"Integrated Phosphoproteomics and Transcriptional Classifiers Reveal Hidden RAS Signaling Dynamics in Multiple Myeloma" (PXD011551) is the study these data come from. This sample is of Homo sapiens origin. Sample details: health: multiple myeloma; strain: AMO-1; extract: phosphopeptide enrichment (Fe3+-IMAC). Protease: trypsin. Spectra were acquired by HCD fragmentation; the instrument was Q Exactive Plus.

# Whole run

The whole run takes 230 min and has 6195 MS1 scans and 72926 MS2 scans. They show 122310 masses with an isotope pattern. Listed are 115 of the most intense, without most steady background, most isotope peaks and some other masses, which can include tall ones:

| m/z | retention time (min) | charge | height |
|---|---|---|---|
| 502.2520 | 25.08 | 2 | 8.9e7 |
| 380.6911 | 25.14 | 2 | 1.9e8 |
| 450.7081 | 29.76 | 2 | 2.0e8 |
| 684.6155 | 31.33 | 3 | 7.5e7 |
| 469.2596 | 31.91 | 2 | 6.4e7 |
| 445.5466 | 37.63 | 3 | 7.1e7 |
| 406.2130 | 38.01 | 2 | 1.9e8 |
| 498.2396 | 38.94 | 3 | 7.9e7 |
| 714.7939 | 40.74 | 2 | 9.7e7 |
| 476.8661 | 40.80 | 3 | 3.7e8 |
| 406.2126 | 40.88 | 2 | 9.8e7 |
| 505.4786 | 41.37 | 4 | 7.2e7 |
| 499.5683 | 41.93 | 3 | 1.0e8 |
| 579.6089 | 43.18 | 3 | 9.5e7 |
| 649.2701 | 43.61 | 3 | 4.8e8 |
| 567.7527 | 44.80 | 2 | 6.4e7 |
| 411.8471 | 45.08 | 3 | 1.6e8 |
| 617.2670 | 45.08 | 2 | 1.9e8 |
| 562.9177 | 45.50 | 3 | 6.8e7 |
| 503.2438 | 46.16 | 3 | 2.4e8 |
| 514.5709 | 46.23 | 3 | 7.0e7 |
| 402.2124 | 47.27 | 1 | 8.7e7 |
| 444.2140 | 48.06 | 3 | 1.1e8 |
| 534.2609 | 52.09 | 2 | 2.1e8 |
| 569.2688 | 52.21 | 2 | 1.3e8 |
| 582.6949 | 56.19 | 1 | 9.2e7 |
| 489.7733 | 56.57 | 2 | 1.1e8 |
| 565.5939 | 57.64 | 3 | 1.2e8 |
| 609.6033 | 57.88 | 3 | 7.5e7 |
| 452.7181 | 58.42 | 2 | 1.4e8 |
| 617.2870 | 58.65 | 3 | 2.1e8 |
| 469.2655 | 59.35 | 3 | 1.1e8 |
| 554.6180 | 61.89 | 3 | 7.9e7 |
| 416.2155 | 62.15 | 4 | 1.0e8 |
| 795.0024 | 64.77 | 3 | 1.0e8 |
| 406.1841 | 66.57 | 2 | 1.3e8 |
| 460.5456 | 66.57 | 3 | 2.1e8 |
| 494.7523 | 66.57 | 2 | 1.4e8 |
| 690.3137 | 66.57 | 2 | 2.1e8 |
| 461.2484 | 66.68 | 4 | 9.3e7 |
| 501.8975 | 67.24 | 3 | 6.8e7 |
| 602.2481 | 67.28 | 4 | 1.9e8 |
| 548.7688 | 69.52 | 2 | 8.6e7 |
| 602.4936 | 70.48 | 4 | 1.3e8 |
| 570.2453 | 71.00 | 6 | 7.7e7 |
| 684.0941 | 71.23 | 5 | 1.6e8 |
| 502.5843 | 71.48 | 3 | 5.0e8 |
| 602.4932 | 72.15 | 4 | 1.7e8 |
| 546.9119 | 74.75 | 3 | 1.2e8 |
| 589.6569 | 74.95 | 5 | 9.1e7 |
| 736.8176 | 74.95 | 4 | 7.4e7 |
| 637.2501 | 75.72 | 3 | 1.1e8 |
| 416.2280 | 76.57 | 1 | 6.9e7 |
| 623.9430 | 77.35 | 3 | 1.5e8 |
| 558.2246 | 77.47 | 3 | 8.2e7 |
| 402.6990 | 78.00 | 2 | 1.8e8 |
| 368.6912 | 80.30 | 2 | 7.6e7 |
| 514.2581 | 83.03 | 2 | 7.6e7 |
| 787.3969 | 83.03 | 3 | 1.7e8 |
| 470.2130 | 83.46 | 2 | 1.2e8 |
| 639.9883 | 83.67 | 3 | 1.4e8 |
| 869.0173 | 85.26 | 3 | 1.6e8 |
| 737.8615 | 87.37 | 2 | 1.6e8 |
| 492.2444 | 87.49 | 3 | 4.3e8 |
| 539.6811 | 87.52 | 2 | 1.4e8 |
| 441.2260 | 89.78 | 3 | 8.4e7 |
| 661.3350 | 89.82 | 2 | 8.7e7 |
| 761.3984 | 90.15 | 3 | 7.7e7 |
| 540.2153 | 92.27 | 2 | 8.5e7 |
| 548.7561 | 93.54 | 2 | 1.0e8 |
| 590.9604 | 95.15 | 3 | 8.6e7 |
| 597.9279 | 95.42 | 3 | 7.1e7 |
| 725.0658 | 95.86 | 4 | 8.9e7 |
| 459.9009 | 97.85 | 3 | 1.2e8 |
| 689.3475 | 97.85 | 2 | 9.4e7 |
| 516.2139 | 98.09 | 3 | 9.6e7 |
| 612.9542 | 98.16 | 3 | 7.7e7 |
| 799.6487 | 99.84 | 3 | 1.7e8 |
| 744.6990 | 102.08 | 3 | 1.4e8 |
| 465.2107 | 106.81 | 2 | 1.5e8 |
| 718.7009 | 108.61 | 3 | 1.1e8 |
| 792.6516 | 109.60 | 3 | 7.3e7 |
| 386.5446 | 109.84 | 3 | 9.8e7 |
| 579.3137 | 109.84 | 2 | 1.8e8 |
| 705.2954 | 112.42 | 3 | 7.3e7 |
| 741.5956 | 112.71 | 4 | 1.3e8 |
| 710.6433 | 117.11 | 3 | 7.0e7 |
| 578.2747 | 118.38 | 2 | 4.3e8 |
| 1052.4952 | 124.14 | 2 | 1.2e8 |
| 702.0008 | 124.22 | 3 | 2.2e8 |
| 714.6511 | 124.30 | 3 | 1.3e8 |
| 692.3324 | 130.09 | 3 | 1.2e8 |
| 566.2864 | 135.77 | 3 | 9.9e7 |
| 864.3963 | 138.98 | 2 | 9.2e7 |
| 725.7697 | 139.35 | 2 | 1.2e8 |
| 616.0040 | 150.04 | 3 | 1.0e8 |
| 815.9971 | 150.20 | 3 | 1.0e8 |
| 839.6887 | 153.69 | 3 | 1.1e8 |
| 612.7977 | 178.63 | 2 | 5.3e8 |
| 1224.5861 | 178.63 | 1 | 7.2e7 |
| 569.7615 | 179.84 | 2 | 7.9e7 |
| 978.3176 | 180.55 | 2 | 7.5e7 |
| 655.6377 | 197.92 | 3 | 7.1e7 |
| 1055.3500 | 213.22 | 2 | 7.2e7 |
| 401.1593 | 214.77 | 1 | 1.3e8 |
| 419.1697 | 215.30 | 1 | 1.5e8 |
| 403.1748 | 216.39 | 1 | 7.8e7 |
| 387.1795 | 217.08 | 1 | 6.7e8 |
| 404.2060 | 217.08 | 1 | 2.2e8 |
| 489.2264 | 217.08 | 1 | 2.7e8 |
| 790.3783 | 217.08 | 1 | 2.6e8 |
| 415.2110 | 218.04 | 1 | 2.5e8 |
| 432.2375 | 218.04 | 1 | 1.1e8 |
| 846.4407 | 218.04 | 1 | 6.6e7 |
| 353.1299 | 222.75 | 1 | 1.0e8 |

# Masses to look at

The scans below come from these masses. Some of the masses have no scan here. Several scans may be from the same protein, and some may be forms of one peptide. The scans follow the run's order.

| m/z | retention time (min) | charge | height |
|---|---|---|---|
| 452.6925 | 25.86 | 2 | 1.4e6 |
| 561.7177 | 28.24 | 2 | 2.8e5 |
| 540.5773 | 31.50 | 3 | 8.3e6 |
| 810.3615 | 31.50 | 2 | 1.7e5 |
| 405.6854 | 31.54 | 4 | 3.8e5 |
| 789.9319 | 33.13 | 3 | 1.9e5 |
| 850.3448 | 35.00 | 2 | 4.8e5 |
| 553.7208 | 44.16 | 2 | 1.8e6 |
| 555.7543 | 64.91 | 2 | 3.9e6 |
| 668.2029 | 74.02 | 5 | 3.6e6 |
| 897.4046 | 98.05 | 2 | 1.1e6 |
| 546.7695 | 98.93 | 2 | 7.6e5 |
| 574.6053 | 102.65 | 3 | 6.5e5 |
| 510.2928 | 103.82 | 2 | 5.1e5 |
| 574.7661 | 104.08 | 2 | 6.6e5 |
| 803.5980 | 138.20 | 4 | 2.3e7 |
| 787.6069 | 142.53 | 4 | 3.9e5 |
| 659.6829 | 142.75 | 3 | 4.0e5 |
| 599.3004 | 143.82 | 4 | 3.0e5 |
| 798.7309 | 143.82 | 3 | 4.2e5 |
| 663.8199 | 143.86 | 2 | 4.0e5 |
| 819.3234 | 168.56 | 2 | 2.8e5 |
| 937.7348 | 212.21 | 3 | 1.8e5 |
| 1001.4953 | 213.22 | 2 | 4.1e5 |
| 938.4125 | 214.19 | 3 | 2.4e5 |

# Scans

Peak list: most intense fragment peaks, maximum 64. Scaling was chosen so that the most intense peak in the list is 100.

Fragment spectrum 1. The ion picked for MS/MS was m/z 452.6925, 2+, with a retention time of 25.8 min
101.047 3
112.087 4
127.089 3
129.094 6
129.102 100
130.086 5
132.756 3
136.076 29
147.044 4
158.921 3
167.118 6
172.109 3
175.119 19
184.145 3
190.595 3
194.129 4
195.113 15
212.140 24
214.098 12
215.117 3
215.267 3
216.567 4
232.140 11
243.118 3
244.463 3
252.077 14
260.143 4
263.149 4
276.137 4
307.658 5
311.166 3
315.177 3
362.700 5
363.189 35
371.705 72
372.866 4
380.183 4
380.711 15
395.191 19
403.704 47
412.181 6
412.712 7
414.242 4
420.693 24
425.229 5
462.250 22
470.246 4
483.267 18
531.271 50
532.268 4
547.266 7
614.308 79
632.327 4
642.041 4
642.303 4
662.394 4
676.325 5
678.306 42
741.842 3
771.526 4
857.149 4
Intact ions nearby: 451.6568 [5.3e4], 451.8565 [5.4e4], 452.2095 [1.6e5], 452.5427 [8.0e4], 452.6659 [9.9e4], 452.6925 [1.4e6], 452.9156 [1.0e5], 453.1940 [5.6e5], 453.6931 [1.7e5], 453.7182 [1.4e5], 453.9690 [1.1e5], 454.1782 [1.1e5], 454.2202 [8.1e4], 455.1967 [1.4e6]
Putative peptide: KM[Oxidation]S[Phospho]VMGR
ID confidence: 95%
Could also be: none
Fragment ions: imm(R-NH3) 112.087; y1 175.119; b2-CH4SO 212.140; y2-NH3 215.117; y2 232.140; b2 276.137; p-H3PO4^2 403.704; p-CH4SO^2 420.693; y4 462.250; y5-H3PO4 531.271; y6-H3PO4 678.306

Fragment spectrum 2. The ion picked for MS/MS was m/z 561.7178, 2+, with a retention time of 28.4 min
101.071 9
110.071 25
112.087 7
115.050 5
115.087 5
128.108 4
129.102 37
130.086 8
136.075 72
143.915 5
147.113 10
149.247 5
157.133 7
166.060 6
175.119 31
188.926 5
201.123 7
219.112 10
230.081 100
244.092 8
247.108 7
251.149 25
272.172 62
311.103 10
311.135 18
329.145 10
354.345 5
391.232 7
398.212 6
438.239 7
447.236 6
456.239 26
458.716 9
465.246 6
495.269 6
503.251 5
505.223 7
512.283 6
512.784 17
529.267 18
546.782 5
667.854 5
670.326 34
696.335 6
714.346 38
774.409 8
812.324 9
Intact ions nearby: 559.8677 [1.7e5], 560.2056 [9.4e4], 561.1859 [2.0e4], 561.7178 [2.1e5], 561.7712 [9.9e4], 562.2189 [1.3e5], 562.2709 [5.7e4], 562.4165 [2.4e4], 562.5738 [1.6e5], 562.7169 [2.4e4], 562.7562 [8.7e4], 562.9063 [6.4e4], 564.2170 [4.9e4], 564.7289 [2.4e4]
Putative peptide: YM[Oxidation]SGQTS[Phospho]PR
ID confidence: 65%
Could also be: YM[Oxidation]S[Phospho]GQTSPR (confidence 20%)
Fragment ions for the leading candidate: imm(Q) 101.071; imm(R-NH3) 112.087; imm(Y) 136.075; y1 175.119; b2-CH4SO 247.108; y2 272.172; b2 311.103; y7-H3PO4 714.346; y7 812.324

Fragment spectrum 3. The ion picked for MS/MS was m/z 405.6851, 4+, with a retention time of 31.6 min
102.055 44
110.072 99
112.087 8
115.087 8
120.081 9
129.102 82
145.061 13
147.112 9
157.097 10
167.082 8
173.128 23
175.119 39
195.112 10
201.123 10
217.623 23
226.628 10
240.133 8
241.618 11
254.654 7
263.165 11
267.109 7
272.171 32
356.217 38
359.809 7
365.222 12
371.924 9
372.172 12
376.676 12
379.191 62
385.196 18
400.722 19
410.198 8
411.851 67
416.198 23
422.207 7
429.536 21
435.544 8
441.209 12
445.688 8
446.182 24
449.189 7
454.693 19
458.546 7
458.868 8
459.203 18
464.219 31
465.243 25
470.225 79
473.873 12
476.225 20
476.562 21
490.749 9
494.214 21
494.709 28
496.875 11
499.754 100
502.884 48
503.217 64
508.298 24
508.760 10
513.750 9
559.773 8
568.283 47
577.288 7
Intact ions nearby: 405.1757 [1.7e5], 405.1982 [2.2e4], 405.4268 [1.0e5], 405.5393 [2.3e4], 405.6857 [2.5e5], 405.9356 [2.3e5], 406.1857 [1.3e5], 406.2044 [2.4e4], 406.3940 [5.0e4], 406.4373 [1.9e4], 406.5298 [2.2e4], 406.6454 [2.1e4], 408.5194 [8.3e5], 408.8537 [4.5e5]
Putative peptide: LSGEHS[Phospho]ESSTPRPR
ID confidence: 90%
Could also be: LS[Phospho]GEHSESSTPRPR (confidence 5%)
Fragment ions for the leading candidate: imm(E) 102.055; imm(H) 110.072; imm(R-NH3) 112.087; a2 173.128; y1 175.119; b2 201.123; b3-H2O 240.133; y4-NH3^2 254.654; y4^2 263.165; y2 272.171; y7^2 400.722; y10^3 411.851; y8^2 465.243; y12^3 473.873; y9-H3PO4^2 499.754; y13^3 502.884; y13^3 iso1 503.217; y4-NH3 508.298; y10-H3PO4^2 568.283

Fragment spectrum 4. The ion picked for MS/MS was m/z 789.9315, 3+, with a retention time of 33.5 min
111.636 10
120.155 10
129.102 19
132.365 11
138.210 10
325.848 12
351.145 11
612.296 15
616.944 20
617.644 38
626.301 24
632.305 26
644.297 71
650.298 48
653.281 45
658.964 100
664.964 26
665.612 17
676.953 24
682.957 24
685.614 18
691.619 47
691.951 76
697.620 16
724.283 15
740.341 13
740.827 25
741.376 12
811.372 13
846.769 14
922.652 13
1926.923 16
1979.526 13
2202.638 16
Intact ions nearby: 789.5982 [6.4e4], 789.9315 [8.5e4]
Putative peptide: unidentified

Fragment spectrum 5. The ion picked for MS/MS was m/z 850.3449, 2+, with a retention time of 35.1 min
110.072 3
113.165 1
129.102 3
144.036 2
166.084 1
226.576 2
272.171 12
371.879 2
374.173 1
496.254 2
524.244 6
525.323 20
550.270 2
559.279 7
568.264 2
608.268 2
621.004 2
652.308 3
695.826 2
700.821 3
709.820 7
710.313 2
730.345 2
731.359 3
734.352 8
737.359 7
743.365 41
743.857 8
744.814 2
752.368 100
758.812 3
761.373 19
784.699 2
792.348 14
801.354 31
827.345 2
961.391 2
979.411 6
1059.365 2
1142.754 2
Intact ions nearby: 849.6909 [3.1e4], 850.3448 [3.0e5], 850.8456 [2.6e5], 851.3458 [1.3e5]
Putative peptide: LSGEHSESS[Phospho]T[Phospho]PRPR
ID confidence: 50%
Could also be: LSGEHS[Phospho]ESST[Phospho]PRPR (confidence 15%); LSGEHSES[Phospho]ST[Phospho]PRPR (confidence 10%)
Fragment ions for the leading candidate: imm(H) 110.072; y2 272.171; a5 496.254; b5 524.244; y4 525.323; y10-H3PO4^2 608.268; y13-H3PO4^2 744.814; p-H3PO4^2 801.354; b8 827.345

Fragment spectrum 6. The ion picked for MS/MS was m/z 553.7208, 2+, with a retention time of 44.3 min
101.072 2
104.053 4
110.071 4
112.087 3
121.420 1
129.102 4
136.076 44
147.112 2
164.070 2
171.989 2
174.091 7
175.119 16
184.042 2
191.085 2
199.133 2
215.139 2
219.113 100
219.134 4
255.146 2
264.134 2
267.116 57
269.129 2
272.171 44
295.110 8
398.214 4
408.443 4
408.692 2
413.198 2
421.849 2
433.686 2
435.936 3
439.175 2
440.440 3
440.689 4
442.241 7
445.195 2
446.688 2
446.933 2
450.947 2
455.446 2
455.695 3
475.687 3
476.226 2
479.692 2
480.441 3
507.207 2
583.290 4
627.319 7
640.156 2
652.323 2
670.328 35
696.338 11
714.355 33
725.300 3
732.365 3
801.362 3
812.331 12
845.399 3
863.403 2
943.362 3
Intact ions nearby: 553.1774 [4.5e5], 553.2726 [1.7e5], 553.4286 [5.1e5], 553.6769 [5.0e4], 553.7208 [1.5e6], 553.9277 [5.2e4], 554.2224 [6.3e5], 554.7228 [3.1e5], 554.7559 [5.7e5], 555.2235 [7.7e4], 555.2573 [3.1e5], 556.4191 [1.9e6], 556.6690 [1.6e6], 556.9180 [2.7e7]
Putative peptide: YMSGQTS[Phospho]PR
ID confidence: 98%
Could also be: none
Fragment ions: imm(Q) 101.072; imm(M) 104.053; imm(R-NH3) 112.087; imm(Y) 136.076; y1 175.119; y2-NH3 255.146; a2 267.116; y2 272.171; b2 295.110; y3 439.175; y4-H3PO4 442.241; y6-H3PO4 627.319; y7-H3PO4 714.355; y6 725.300; y7 812.331; y8-H3PO4 845.399; y8 943.362

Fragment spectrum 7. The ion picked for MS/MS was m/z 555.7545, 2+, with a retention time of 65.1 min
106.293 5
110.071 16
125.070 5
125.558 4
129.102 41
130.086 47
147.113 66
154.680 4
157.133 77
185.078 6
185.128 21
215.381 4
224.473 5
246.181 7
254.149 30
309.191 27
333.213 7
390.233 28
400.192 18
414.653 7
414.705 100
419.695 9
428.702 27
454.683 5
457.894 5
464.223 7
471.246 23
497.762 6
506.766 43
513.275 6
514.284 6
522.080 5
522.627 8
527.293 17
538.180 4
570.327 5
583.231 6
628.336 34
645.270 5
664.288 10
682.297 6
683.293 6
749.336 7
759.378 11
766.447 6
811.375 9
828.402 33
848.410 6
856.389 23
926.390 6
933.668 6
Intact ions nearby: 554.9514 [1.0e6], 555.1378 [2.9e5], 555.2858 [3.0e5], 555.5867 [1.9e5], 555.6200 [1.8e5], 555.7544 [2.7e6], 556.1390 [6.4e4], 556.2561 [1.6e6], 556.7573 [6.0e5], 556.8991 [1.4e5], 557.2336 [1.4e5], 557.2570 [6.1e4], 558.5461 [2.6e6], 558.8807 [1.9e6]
Putative peptide: ALS[Phospho]MTHGSVK
ID confidence: 99%
Could also be: none
Fragment ions: imm(H) 110.071; y1-H2O 129.102; y1-NH3 130.086; y1 147.113; a2 157.133; b2 185.128; y2 246.181; b3-H3PO4 254.149; y3 333.213; y4 390.233; y8-H3PO4^2 414.705; y8-H2O^2 454.683; y9-H3PO4^2 471.246; p-H3PO4^2 506.766; y5 527.293; y6 628.336; y7 759.378; y8-H3PO4 828.402; y8 926.390

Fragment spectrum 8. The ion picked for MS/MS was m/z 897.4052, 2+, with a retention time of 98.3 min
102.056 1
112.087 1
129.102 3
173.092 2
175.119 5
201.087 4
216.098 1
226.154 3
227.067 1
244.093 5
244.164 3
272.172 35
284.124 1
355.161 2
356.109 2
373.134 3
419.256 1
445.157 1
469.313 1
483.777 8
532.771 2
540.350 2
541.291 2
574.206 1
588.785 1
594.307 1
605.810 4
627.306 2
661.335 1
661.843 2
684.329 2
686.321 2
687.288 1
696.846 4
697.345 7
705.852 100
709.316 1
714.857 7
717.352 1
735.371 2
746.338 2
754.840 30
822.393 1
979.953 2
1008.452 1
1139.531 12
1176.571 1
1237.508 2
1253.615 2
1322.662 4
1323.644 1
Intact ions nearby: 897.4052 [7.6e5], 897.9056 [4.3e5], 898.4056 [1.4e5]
Putative peptide: unassigned

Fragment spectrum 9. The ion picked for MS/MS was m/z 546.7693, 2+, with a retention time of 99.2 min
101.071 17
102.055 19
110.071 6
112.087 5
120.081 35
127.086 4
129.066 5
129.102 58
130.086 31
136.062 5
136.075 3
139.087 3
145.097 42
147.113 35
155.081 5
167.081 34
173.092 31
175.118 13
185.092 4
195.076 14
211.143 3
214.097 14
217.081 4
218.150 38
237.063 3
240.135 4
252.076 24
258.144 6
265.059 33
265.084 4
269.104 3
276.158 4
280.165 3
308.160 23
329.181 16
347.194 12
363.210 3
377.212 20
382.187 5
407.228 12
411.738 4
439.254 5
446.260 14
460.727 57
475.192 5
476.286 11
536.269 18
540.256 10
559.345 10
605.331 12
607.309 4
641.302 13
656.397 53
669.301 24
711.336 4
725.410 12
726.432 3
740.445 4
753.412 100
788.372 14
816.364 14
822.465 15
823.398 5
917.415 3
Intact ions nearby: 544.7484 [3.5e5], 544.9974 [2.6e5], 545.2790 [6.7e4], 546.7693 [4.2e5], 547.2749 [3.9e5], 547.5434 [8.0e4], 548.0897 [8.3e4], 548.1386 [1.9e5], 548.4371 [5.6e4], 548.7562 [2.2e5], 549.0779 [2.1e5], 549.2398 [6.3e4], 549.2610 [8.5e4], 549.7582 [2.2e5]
Putative peptide: TAPS[Phospho]PLVEAK
ID confidence: 99%
Could also be: none
Fragment ions: imm(E) 102.055; y1-H2O 129.102; y1-NH3 130.086; a2 145.097; y1 147.113; b2-H2O 155.081; b2 173.092; y2 218.150; y3-H2O 329.181; y3 347.194; y7-H3PO4^2 363.210; y8-H3PO4^2 411.738; int PLVE 439.254; y4 446.260; y8^2 460.727; int PS[Phospho]PL 475.192; y5 559.345; y6 656.397; y8-H3PO4 822.465; y7 823.398

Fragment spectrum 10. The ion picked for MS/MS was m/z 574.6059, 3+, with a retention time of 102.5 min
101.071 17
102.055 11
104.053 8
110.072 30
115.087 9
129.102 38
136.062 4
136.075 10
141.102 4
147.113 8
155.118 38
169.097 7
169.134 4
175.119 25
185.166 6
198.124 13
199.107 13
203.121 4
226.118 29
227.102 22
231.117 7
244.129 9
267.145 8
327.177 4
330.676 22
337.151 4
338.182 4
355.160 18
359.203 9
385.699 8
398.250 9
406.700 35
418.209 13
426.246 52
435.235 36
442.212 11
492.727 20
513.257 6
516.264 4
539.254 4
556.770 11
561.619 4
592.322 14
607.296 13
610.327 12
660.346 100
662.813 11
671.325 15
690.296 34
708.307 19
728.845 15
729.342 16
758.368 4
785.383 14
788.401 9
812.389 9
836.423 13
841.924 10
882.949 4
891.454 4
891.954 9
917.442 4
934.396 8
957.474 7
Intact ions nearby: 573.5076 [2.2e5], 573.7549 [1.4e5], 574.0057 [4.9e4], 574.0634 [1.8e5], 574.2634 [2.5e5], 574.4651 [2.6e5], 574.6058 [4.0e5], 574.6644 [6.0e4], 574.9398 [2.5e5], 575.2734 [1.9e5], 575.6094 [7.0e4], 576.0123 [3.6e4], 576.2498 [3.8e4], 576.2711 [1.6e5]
Putative peptide: RTS[Phospho]VPSPEQPQPYR
ID confidence: 75%
Could also be: RT[Phospho]SVPSPEQPQPYR (confidence 20%)
Fragment ions for the leading candidate: imm(Q) 101.071; imm(E) 102.055; imm(Y) 136.075; y1 175.119; b3-H3PO4 327.177; y5^2 330.676; int PEQ-H2O 337.151; y2 338.182; int PEQ 355.160; y3-NH3 418.209; b4-H3PO4 426.246; y3 435.235; b6-H3PO4 610.327; y5 660.346; b6-H2O 690.296; b6 708.307; y6 788.401; b8-H3PO4 836.423; y7 917.442; b8 934.396

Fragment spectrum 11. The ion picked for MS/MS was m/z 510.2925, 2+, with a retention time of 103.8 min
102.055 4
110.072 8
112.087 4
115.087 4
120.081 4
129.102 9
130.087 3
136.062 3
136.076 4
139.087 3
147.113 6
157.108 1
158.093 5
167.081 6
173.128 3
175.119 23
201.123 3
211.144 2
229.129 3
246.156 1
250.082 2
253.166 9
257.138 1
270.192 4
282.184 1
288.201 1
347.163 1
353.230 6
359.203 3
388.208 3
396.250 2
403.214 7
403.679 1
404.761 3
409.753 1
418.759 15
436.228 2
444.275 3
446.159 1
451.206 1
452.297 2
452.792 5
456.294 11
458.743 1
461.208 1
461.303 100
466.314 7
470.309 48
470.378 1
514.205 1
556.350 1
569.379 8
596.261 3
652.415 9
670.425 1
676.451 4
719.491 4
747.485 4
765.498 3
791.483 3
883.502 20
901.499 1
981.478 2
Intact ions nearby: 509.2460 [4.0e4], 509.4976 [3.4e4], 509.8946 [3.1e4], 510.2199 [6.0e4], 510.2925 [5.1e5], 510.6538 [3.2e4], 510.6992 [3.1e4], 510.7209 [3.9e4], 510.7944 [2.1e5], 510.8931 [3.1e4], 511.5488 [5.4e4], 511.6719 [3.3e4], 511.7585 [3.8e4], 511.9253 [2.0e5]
Putative peptide: IRT[Phospho]LPLAR
ID confidence: 99%
Could also be: none
Fragment ions: imm(R-NH3) 112.087; y1-H2O 157.108; y1-NH3 158.093; y1 175.119; int LP 211.144; y2-NH3 229.129; y2 246.156; b2-NH3 253.166; b2 270.192; b5-H3PO4^2 282.184; b3-H3PO4 353.230; y7-H3PO4^2 404.761; b3 451.206; y4 456.294; p-H3PO4^2 461.303; b4-H3PO4 466.314; y5 569.379; y6-H3PO4 652.415; b6-H3PO4 676.451; b7-H3PO4 747.485

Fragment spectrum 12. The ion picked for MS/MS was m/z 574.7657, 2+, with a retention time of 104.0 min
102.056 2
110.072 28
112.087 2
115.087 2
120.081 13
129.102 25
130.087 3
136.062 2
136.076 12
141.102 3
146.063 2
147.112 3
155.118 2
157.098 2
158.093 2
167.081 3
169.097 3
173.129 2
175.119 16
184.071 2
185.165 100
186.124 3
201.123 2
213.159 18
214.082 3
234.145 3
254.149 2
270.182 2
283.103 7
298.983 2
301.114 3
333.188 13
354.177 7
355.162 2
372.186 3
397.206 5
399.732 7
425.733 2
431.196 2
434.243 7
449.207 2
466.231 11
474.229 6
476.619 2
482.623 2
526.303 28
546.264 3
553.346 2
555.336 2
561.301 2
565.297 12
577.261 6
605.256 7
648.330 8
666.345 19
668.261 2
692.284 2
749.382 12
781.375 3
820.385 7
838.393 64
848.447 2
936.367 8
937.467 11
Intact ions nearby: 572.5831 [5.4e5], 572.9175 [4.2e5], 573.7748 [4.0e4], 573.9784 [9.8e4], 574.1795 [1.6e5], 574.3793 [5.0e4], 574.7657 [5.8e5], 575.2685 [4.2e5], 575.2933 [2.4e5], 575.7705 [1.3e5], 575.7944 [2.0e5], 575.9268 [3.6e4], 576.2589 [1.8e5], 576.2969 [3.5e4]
Putative peptide: LVGDTVS[Phospho]YSK
ID confidence: 98%
Could also be: none
Fragment ions: y1-H2O 129.102; y1-NH3 130.087; imm(Y) 136.076; y1 147.112; int VG 157.098; int TV-CO 173.129; a2 185.165; int TV 201.123; b2 213.159; y2 234.145; b3 270.182; y3 397.206; y4-H3PO4 466.231; y5-H3PO4 565.297; y6-H3PO4 666.345; y7-H3PO4 781.375; y8-H3PO4 838.393; y8 936.367; y9-H3PO4 937.467

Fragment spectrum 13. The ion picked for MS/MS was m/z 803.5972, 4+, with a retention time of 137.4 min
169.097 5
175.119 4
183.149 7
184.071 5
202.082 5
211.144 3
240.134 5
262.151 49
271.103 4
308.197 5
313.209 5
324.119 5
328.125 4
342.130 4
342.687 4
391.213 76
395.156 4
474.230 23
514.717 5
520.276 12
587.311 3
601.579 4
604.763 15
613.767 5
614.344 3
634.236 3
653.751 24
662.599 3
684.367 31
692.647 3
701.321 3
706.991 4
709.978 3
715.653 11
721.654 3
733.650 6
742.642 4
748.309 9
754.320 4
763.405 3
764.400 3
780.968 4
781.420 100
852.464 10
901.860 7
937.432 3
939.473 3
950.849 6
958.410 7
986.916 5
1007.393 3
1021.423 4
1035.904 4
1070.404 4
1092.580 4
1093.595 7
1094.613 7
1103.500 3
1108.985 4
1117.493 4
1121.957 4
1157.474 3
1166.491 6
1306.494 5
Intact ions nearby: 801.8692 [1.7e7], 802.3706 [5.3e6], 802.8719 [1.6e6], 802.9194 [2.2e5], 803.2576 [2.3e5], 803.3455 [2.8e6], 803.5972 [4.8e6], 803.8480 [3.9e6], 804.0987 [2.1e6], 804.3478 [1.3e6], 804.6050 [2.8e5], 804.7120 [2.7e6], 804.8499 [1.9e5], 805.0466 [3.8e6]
Putative peptide: unknown

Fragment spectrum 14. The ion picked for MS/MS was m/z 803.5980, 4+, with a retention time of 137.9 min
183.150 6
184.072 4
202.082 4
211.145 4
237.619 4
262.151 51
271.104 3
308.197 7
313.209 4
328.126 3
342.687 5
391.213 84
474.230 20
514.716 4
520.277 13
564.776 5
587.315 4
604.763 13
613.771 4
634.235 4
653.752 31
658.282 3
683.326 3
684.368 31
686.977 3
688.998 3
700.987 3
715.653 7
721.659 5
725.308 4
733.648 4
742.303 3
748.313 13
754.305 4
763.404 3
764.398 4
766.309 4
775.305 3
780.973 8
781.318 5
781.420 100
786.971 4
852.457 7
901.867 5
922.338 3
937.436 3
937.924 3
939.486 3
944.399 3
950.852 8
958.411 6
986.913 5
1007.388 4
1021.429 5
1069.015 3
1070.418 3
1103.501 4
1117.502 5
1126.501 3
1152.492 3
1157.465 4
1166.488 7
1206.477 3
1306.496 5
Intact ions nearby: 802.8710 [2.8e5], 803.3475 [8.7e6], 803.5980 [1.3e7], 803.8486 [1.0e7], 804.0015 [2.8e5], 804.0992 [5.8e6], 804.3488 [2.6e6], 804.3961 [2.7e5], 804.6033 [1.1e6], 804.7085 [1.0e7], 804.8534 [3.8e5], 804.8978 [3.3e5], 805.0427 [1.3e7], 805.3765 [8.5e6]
Putative peptide: unassigned

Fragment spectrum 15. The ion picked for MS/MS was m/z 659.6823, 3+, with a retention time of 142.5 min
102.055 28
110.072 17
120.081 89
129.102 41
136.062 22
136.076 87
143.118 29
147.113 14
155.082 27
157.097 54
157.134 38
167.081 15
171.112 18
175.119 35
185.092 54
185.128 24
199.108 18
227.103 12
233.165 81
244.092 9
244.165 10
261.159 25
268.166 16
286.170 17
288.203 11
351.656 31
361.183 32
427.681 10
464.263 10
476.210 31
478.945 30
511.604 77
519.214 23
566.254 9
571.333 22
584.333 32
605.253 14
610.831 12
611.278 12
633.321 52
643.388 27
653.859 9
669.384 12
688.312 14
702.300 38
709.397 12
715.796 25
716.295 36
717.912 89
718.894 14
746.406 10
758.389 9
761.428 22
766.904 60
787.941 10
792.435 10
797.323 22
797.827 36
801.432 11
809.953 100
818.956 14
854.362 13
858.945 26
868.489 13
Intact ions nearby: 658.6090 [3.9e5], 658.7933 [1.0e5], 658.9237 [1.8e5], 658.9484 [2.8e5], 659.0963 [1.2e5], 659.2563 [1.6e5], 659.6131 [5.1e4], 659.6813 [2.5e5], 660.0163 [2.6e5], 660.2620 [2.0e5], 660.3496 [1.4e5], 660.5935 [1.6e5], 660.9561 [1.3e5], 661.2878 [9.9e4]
Putative peptide: LFPSPGLPT[Phospho]RTSPVRGSK
ID confidence: 35%
Could also be: LFPSPGLPTRT[Phospho]SPVRGSK (confidence 35%); LFPSPGLPTRTS[Phospho]PVRGSK (confidence 15%)
Fragment ions for the leading candidate: imm(F) 120.081; y1-H2O 129.102; y1 147.113; a2 233.165; b2 261.159; int PGL 268.166; y11-H3PO4^2 584.333; y11^2 633.321; y6 643.388; y13-H3PO4^2 669.384; y14-H3PO4^2 717.912; y14-NH3^2 758.389; y15-H3PO4^2 761.428; y14^2 766.904; y16-H3PO4^2 809.953; y16^2 858.945

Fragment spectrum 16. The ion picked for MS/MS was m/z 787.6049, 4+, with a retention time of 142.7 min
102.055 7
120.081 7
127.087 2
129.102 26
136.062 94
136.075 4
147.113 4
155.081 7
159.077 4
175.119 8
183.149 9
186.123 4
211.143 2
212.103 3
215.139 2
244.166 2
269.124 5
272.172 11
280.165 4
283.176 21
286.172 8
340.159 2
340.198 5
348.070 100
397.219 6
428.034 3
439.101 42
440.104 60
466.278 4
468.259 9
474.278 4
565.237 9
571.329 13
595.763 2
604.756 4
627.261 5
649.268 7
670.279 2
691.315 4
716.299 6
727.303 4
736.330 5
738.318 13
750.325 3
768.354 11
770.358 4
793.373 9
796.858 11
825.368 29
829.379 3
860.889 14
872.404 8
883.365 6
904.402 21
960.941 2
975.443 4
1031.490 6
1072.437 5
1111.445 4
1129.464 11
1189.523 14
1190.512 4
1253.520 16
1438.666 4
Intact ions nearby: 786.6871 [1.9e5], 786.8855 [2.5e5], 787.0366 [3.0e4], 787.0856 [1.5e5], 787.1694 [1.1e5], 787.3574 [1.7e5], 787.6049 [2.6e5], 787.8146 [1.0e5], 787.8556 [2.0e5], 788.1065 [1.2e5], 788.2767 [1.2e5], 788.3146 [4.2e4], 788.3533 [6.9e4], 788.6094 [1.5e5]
Putative peptide: RES[Phospho]LTSFGNGPLSAGGPGKPGGGGGGSGSSSM[Oxidation]SR picked at isotope +1
ID confidence: 85%
Could also be: none
Fragment ions: imm(E) 102.055; imm(F) 120.081; y1 175.119; int GGP 212.103; b2-NH3 269.124; int PGK 283.176; int GPGK 340.198; b4-H3PO4 468.259; b10^2 565.237; b11-H2O^2 604.756; y15^2 627.261; b5-H2O 649.268; y6 670.279; y16^2 691.315; y7 727.303; y18^2 768.354; y20-CH4SO^2 793.373; y19^2 796.858; y20^2 825.368; y21^2 860.889; y22-CH4SO^2 872.404; b7-H2O 883.365; y22^2 904.402; y23^2 960.941; b10-H3PO4 1031.490; b9 1072.437; b10-H2O 1111.445; b10 1129.464; y15-CH4SO 1189.523; y15 1253.520

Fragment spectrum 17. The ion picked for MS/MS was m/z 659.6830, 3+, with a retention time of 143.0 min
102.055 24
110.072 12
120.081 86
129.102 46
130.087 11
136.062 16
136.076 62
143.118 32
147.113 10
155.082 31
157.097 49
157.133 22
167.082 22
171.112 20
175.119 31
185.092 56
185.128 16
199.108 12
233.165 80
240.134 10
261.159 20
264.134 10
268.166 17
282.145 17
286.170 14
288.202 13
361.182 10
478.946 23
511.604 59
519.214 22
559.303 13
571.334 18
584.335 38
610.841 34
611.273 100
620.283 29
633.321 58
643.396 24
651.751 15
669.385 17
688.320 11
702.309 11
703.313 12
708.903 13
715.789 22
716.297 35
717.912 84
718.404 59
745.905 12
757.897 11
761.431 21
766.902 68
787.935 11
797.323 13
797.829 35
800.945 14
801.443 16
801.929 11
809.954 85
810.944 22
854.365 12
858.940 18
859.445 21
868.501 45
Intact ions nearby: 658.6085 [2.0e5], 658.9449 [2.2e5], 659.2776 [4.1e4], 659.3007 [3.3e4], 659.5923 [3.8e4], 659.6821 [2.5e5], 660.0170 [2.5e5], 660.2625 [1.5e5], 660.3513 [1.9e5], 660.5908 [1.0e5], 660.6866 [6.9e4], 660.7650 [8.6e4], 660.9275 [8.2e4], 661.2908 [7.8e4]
Putative peptide: LFPSPGLPT[Phospho]RTSPVRGSK
ID confidence: 40%
Could also be: LFPSPGLPTRT[Phospho]SPVRGSK (confidence 40%); LFPSPGLPTRTS[Phospho]PVRGSK (confidence 5%)
Fragment ions for the leading candidate: imm(F) 120.081; y1-H2O 129.102; y1-NH3 130.087; y1 147.113; a2 233.165; b2 261.159; int PSP-H2O 264.134; int PGL 268.166; int PSP 282.145; y11-H3PO4^2 584.335; y11^2 633.321; y6 643.396; y13-H3PO4^2 669.385; y14-H3PO4^2 717.912; y14-H2O^2 757.897; y15-H3PO4^2 761.431; y14^2 766.902; y16-H3PO4^2 809.954; y16^2 858.940; y16^2 iso1 859.445

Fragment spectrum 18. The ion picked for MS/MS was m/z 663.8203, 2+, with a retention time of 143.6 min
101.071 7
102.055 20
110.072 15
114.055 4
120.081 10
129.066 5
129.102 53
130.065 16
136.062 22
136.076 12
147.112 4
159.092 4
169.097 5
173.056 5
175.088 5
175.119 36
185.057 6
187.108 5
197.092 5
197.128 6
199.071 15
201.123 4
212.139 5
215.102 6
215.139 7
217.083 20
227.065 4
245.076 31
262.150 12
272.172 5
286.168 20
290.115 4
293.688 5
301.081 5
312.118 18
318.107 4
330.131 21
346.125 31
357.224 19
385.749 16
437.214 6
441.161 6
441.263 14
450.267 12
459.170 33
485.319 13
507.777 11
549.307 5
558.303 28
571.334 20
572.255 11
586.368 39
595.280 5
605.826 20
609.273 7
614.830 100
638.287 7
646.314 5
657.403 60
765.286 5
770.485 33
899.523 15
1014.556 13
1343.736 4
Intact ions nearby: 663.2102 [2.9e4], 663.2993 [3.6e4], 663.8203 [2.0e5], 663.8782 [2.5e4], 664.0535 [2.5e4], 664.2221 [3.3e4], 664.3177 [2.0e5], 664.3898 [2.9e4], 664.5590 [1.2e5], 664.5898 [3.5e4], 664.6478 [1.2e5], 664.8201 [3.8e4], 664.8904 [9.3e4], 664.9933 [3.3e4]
Putative peptide: [Acetyl]-ATDELATKLS[Phospho]R
ID confidence: 85%
Could also be: [Acetyl]-ATDELAT[Phospho]KLSR (confidence 15%)
Fragment ions for the leading candidate: imm(E) 102.055; b1 114.055; y1 175.119; a2 187.108; b2-H2O 197.092; int TD-H2O 199.071; b2 215.102; int TD 217.083; int DE-H2O 227.065; int DE 245.076; y5-H3PO4^2 293.688; b3-H2O 312.118; b3 330.131; int TDE 346.125; y3-H3PO4 357.224; y7-H3PO4^2 385.749; b4-H2O 441.161; y8-H3PO4^2 450.267; b4 459.170; y4-H3PO4 485.319; y9-H3PO4^2 507.777; y10-H3PO4^2 558.303; b5 572.255; y5-H3PO4 586.368; p-H3PO4^2 614.830; y6-H3PO4 657.403; y7-H3PO4 770.485; y8-H3PO4 899.523; y9-H3PO4 1014.556

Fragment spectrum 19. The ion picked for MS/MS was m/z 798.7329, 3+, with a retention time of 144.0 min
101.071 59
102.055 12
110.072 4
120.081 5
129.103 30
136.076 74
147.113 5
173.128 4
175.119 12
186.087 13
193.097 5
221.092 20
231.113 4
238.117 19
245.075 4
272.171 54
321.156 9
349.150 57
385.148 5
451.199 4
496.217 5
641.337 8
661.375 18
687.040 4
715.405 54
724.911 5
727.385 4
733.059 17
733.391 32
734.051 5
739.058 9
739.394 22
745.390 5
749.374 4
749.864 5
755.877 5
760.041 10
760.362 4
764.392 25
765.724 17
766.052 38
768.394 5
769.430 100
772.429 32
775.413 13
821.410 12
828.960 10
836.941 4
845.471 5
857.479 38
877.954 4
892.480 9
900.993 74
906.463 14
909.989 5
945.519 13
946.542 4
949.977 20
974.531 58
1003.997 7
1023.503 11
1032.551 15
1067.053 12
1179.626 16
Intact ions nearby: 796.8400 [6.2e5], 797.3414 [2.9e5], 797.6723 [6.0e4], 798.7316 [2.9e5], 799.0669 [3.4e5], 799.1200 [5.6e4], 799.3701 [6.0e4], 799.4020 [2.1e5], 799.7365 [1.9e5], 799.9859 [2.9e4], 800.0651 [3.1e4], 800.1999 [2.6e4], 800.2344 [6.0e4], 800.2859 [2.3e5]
Putative peptide: YGQFSGLNPGGRPIT[Phospho]PPRNSAK
ID confidence: 90%
Could also be: none
Fragment ions: imm(Q) 101.071; imm(F) 120.081; y1-H2O 129.103; imm(Y) 136.076; y1 147.113; int GQ 186.087; a2 193.097; b2 221.092; a3 321.156; b3 349.150; b4 496.217; y14-H3PO4^2 715.405; y14-NH3^2 755.877; y14^2 764.392; y7 769.430; y15-H3PO4^2 772.429; y15^2 821.410; y16-H3PO4^2 828.960; y17-H3PO4^2 857.479; y16^2 877.954; y18-H3PO4^2 900.993; y17^2 906.463; y18^2 949.977; y19-H3PO4^2 974.531; y19^2 1023.503; y21-H3PO4^2 1067.053

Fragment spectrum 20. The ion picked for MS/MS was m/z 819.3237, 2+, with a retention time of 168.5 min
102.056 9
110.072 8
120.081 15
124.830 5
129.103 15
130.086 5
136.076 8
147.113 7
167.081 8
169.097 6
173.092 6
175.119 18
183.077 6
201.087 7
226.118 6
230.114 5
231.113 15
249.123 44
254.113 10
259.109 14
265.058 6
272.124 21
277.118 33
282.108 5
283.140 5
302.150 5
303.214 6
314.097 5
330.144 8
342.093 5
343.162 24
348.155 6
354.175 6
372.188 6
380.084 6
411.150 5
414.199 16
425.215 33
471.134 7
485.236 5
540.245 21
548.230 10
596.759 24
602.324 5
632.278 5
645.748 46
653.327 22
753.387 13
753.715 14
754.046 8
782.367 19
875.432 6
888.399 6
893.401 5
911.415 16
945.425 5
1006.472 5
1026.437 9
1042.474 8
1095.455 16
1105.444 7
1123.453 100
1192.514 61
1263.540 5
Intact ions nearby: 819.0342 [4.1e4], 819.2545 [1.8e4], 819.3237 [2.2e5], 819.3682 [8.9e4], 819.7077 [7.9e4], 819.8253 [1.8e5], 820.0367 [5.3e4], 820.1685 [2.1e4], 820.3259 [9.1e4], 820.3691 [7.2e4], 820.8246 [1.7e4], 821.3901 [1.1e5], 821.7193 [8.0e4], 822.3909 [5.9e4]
Putative peptide: EFAPS[Phospho]DEELDSYR
ID confidence: 99%
Could also be: none
Fragment ions: a1 102.056; imm(F) 120.081; imm(Y) 136.076; int AP 169.097; y1 175.119; a2 249.123; b2-H2O 259.109; int PS[Phospho] 265.058; b2 277.118; b3-H2O 330.144; b3 348.155; int PS[Phospho]D 380.084; y3 425.215; y4 540.245; y9-H3PO4^2 548.230; y10-H3PO4^2 596.759; y11-H3PO4^2 632.278; y10^2 645.748; y5 653.327; y6 782.367; y7-H2O 893.401; y7 911.415; y8 1026.437; y9-H3PO4 1095.455; y10-H3PO4 1192.514; y11-H3PO4 1263.540

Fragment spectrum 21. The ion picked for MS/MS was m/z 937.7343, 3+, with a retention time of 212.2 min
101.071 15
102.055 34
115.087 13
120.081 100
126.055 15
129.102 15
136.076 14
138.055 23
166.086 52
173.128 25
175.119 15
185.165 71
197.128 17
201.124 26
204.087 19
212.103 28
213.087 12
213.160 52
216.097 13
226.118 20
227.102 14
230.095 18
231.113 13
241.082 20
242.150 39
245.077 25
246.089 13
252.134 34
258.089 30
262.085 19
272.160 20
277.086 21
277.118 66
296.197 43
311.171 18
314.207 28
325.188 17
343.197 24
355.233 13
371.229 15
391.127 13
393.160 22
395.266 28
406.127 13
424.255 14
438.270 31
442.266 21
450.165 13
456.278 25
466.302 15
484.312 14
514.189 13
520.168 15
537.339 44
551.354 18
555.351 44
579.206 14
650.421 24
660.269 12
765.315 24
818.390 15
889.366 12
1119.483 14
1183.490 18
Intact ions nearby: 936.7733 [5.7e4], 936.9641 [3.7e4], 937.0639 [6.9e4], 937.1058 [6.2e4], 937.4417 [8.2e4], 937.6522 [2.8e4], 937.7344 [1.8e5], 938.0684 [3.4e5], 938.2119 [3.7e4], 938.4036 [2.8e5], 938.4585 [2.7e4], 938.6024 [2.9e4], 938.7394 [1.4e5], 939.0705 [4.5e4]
Putative peptide: IVTVAAISQDS[Phospho]NPAT[Phospho]PNVSTNM[Oxidation]EEF
ID confidence: 45%
Could also be: IVTVAAISQDSNPAT[Phospho]PNVS[Phospho]TNM[Oxidation]EEF (confidence 15%); IVTVAAIS[Phospho]QDSNPAT[Phospho]PNVSTNM[Oxidation]EEF (confidence 10%); IVTVAAIS[Phospho]QDS[Phospho]NPATPNVSTNM[Oxidation]EEF (confidence 5%)
Fragment ions for the leading candidate: imm(Q) 101.071; imm(E) 102.055; imm(F) 120.081; y1 166.086; a2 185.165; b2 213.160; int VAA 242.150; int TVA 272.160; y2-H2O 277.118; b3-H2O 296.197; int PNV 311.171; b3 314.207; int TVAA 343.197; int VAAI 355.233; int VTVA 371.229; int NM[Oxidation]E 391.127; b4-H2O 395.266; int M[Oxidation]EE 406.127; int STNM[Oxidation] 450.165; b5-H2O 466.302; b5 484.312; int NM[Oxidation]EE 520.168; b6-H2O 537.339; b6 555.351; b7-H2O 650.421; y10 1183.490

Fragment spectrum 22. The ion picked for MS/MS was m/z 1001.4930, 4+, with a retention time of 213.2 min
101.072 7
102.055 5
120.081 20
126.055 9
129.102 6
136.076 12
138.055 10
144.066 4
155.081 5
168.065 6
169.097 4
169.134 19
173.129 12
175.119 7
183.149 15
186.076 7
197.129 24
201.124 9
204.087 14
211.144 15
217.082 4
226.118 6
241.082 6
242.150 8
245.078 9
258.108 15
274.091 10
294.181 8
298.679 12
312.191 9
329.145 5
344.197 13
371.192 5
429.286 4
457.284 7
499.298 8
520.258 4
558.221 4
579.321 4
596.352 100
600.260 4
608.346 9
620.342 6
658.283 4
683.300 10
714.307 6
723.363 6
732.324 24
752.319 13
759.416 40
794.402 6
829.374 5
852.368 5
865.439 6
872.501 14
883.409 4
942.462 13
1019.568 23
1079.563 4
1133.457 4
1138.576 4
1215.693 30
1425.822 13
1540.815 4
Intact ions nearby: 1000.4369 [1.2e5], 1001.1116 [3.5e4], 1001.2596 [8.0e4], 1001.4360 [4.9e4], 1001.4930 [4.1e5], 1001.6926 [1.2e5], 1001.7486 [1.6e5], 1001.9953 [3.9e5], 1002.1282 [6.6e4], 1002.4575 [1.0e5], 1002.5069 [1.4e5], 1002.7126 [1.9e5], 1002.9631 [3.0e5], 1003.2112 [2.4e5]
Putative peptide: TVPVSSNDT[Phospho]PPSALQEAAPLTSSMDPLPVFLYPPVQR picked at isotope +1
ID confidence: 30%
Could also be: TVPVSSNDT[Phospho]PPSALQ[Deamidated]EAAPLTSSMDPLPVFLYPPVQR (confidence 15%); TVPVS[Phospho]SNDTPPSALQEAAPLTSSMDPLPVFLYPPVQR picked at isotope +1 (confidence 10%); TVPVSS[Phospho]NDTPPSALQEAAPLTSSMDPLPVFLYPPVQR picked at isotope +1 (confidence 10%)
Fragment ions for the leading candidate: imm(Q) 101.072; imm(E) 102.055; imm(F) 120.081; imm(Y) 136.076; int AP 169.097; int VP-CO 169.134; a2 173.129; y1 175.119; int PL-CO 183.149; int VP 197.129; b2 201.124; int PL 211.144; int LQ 242.150; int QE 258.108; int PPV 294.181; y5^2 298.679; int PLT 312.191; int QEA 329.145; int PVF 344.197; int LQE 371.192; int LPVF 457.284; y4 499.298; y5-NH3 579.321; y5 596.352; int PVSSND 600.260; y10^2 608.346; int PVFLY 620.342; y6 759.416; y7 872.501; b9-H3PO4 883.409; y8 1019.568; y10 1215.693; y12 1425.822

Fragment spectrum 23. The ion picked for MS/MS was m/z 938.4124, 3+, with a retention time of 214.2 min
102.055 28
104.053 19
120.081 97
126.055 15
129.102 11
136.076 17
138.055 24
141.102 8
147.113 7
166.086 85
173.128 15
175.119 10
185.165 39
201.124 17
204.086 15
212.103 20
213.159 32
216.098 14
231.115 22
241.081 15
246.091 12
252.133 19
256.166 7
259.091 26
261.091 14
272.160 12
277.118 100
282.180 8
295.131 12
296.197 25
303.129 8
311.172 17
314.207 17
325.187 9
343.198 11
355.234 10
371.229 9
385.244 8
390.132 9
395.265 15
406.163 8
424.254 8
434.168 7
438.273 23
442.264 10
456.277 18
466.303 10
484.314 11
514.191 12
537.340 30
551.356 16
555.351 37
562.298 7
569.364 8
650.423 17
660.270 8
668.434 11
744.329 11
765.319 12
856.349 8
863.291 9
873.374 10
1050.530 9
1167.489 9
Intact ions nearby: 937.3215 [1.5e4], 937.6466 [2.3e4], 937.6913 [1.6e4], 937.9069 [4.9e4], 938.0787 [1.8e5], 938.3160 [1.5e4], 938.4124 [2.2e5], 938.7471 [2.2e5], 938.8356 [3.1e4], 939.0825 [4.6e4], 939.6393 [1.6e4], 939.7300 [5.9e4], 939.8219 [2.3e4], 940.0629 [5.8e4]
Putative peptide: IVTVAAISQDSNPAT[Phospho]PNVS[Phospho]TNM[Oxidation]EEF picked at isotope +2
ID confidence: 30%
Could also be: IVTVAAISQDSNPAT[Phospho]PNVST[Phospho]NM[Oxidation]EEF picked at isotope +2 (confidence 15%); IVTVAAISQDS[Phospho]NPAT[Phospho]PNVSTNM[Oxidation]EEF picked at isotope +2 (confidence 15%); IVTVAAISQDS[Phospho]NPATPNVS[Phospho]TNM[Oxidation]EEF picked at isotope +2 (confidence 10%)
Fragment ions for the leading candidate: imm(E) 102.055; imm(M) 104.053; imm(F) 120.081; y1 166.086; int VT-CO 173.128; a2 185.165; int VT 201.124; int NP 212.103; b2 213.159; int SQ 216.098; int EE-H2O 241.081; int AAI 256.166; int EE 259.091; int TVA 272.160; y2-H2O 277.118; y2 295.131; b3-H2O 296.197; int PNV 311.172; b3 314.207; int TVAA 343.198; int VAAI 355.234; int VTVA 371.229; b4-H2O 395.265; y3-H2O 406.163; b5-H2O 466.303; b5 484.314; b6-H2O 537.340; b6 555.351; b7-H2O 650.423; int PAT[Phospho]PNV 660.270; b7 668.434

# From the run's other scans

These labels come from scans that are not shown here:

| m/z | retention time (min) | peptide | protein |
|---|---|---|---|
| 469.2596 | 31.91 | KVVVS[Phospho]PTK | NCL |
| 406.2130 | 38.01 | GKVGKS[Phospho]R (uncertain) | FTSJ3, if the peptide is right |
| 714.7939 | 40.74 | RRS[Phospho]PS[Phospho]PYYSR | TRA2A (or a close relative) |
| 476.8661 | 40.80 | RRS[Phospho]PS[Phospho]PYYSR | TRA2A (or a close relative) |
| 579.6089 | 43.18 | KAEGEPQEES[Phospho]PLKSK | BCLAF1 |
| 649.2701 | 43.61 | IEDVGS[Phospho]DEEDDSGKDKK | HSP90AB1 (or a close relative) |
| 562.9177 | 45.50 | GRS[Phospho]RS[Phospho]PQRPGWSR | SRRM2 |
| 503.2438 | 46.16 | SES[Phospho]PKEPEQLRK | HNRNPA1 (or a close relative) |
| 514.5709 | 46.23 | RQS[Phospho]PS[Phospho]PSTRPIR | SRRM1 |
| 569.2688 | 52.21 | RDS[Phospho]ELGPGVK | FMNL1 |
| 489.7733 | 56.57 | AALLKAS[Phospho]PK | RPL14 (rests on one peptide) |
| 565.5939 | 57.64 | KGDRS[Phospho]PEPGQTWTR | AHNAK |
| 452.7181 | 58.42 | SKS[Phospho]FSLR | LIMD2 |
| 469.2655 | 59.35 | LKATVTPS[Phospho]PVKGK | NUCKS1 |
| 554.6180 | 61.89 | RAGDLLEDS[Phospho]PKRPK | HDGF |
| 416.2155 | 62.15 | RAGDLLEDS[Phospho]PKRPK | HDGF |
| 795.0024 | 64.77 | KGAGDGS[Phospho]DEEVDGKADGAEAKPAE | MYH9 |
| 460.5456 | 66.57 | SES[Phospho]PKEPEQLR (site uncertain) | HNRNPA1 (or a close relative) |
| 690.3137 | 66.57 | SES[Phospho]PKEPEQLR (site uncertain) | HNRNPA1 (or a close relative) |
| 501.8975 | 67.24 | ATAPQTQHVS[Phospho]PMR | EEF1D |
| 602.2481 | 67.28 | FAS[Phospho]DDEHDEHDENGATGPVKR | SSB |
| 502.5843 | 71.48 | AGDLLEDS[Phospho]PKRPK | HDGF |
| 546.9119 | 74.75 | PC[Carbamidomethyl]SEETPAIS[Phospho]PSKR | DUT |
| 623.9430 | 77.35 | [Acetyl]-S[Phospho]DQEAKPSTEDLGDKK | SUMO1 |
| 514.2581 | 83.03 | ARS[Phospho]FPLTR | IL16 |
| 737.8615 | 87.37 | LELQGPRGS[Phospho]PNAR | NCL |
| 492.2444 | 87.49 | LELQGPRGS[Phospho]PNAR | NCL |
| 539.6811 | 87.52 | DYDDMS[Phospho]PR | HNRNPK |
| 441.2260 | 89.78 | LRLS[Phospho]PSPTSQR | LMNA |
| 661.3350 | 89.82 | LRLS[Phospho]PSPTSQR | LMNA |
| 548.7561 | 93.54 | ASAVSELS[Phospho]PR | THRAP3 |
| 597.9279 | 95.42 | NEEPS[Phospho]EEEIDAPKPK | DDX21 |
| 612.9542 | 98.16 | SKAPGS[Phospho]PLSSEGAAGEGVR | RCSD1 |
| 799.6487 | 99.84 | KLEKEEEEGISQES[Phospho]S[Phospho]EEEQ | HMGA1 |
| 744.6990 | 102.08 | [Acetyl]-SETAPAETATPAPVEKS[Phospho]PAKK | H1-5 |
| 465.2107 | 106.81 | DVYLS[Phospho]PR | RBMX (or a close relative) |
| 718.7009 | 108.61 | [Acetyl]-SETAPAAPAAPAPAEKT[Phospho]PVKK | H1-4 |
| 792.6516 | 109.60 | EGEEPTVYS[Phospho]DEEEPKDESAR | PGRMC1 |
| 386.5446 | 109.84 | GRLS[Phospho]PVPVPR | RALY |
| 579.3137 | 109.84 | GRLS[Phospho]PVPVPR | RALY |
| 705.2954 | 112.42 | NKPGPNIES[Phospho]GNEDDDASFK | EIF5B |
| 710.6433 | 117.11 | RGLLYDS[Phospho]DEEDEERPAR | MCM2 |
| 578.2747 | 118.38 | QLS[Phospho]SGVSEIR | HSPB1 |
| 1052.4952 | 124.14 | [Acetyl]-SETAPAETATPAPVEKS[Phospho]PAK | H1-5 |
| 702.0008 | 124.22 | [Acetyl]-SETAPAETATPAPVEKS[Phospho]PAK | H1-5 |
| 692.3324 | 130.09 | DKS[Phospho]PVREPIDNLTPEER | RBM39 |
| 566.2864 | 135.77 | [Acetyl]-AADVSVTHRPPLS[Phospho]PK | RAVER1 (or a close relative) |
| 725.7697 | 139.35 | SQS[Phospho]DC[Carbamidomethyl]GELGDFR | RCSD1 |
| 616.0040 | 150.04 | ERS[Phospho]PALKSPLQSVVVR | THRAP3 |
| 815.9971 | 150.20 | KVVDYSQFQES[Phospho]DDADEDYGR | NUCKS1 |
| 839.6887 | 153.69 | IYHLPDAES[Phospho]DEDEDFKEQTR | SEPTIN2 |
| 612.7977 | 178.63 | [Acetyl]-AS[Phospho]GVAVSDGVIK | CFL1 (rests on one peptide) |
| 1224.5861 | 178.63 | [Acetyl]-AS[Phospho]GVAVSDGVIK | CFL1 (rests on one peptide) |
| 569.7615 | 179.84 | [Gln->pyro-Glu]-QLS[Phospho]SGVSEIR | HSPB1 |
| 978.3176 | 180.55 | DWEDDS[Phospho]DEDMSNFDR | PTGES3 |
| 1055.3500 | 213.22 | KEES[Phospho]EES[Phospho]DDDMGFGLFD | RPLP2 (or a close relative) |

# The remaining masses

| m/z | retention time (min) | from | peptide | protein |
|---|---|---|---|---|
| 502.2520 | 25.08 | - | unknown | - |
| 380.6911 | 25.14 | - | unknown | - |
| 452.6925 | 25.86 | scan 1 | KM[Oxidation]S[Phospho]VMGR | POGZ |
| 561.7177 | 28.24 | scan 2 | YM[Oxidation]SGQTS[Phospho]PR (site uncertain) | RABGEF1 |
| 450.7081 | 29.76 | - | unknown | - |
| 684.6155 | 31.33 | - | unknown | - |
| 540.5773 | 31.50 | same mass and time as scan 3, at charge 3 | LSGEHS[Phospho]ESSTPRPR (site uncertain) | POGZ |
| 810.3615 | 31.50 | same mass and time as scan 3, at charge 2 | LSGEHS[Phospho]ESSTPRPR (site uncertain) | POGZ |
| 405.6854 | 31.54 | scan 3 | LSGEHS[Phospho]ESSTPRPR (site uncertain) | POGZ |
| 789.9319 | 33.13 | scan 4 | unknown | - |
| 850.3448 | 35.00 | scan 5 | LSGEHSESS[Phospho]T[Phospho]PRPR (only a guess) | POGZ, if the peptide is right |
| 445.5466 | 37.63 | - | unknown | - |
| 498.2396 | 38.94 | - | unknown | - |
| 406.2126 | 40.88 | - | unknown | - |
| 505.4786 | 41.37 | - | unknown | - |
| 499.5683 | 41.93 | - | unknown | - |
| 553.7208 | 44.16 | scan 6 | YMSGQTS[Phospho]PR | RABGEF1 |
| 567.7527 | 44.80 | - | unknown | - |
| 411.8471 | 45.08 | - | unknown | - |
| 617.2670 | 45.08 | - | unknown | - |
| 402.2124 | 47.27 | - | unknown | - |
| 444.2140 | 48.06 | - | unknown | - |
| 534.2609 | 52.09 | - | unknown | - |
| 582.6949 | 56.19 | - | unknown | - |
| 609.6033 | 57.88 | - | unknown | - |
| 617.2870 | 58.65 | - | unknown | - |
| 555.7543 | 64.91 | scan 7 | ALS[Phospho]MTHGSVK | SLC20A2 |
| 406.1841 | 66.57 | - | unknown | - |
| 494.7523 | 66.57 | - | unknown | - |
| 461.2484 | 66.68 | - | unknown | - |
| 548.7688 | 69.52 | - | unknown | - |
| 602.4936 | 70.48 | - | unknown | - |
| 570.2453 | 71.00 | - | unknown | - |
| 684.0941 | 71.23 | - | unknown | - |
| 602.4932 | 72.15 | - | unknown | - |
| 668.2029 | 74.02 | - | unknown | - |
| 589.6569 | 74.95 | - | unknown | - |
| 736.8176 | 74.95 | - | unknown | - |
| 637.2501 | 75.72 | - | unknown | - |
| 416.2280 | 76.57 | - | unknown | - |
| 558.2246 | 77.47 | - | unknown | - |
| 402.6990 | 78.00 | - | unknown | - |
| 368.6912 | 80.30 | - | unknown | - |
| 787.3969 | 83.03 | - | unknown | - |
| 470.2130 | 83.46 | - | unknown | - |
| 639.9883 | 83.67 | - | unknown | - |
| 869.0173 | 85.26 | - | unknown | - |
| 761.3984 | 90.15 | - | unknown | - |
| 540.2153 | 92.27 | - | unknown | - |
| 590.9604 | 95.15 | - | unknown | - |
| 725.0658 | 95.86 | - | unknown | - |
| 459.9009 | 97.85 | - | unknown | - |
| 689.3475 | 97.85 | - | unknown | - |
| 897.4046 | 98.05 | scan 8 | unknown | - |
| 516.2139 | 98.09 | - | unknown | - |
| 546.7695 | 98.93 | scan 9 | TAPS[Phospho]PLVEAK | DENND1A |
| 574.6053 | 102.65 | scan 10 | RTS[Phospho]VPSPEQPQPYR (site uncertain) | DENND1A |
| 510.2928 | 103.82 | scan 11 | IRT[Phospho]LPLAR | DENND1A |
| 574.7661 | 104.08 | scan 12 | LVGDTVS[Phospho]YSK | SLC20A2 |
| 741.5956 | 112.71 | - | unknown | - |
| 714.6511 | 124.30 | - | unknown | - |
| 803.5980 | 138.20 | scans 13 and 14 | unknown | - |
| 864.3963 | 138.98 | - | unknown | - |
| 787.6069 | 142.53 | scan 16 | RES[Phospho]LTSFGNGPLSAGGPGKPGGGGGGSGSSSM[Oxidation]SR picked at isotope +1 | ITPR1 |
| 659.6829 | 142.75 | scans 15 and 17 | LFPSPGLPT[Phospho]RTSPVRGSK (site uncertain) | PNPLA6 |
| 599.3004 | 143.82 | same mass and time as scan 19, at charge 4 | YGQFSGLNPGGRPIT[Phospho]PPRNSAK | PPP1CA |
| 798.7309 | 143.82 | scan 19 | YGQFSGLNPGGRPIT[Phospho]PPRNSAK | PPP1CA |
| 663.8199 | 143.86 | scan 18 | [Acetyl]-ATDELATKLS[Phospho]R (site uncertain) | EFHD2 |
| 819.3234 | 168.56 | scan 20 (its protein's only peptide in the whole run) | EFAPS[Phospho]DEELDSYR | SPAG7 (rests on one peptide) |
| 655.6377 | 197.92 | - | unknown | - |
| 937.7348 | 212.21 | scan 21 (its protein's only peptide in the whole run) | IVTVAAISQDS[Phospho]NPAT[Phospho]PNVSTNM[Oxidation]EEF (only a guess) | SP4, if the peptide is right (rests on one peptide) |
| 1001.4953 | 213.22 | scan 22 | TVPVSSNDT[Phospho]PPSALQEAAPLTSSMDPLPVFLYPPVQR picked at isotope +1 (only a guess) | POGZ, if the peptide is right |
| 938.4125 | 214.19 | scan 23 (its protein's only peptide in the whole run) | IVTVAAISQDSNPAT[Phospho]PNVS[Phospho]TNM[Oxidation]EEF picked at isotope +2 (only a guess) | SP4, if the peptide is right (rests on one peptide) |
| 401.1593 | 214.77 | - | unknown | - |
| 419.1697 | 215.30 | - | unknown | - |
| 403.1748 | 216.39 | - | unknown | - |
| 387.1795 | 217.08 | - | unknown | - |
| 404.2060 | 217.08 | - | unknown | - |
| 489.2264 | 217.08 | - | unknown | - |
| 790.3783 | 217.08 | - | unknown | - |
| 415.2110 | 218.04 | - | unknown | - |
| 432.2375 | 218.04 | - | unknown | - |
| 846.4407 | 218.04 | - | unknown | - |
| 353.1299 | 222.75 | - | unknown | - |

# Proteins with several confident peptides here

- Scans 1 and 3: 2 peptides of Pogo transposable element with ZNF domain (POGZ, Q7Z3K3). These scans cover residues 744-750 and 1359-1372 of its 1410 residues. Scans 5 and 22 may belong here too.
- Scans 7 and 12: 2 peptides of Sodium-dependent phosphate transporter 2 (SLC20A2, Q08357). These scans cover residues 314-323 and 416-425 of its 652 residues.
- Scans 9, 10 and 11: 3 peptides of DENN domain-containing protein 1A (DENND1A, Q8TEH3). These scans cover residues 470-479, 518-531 and 921-928 of its 1009 residues.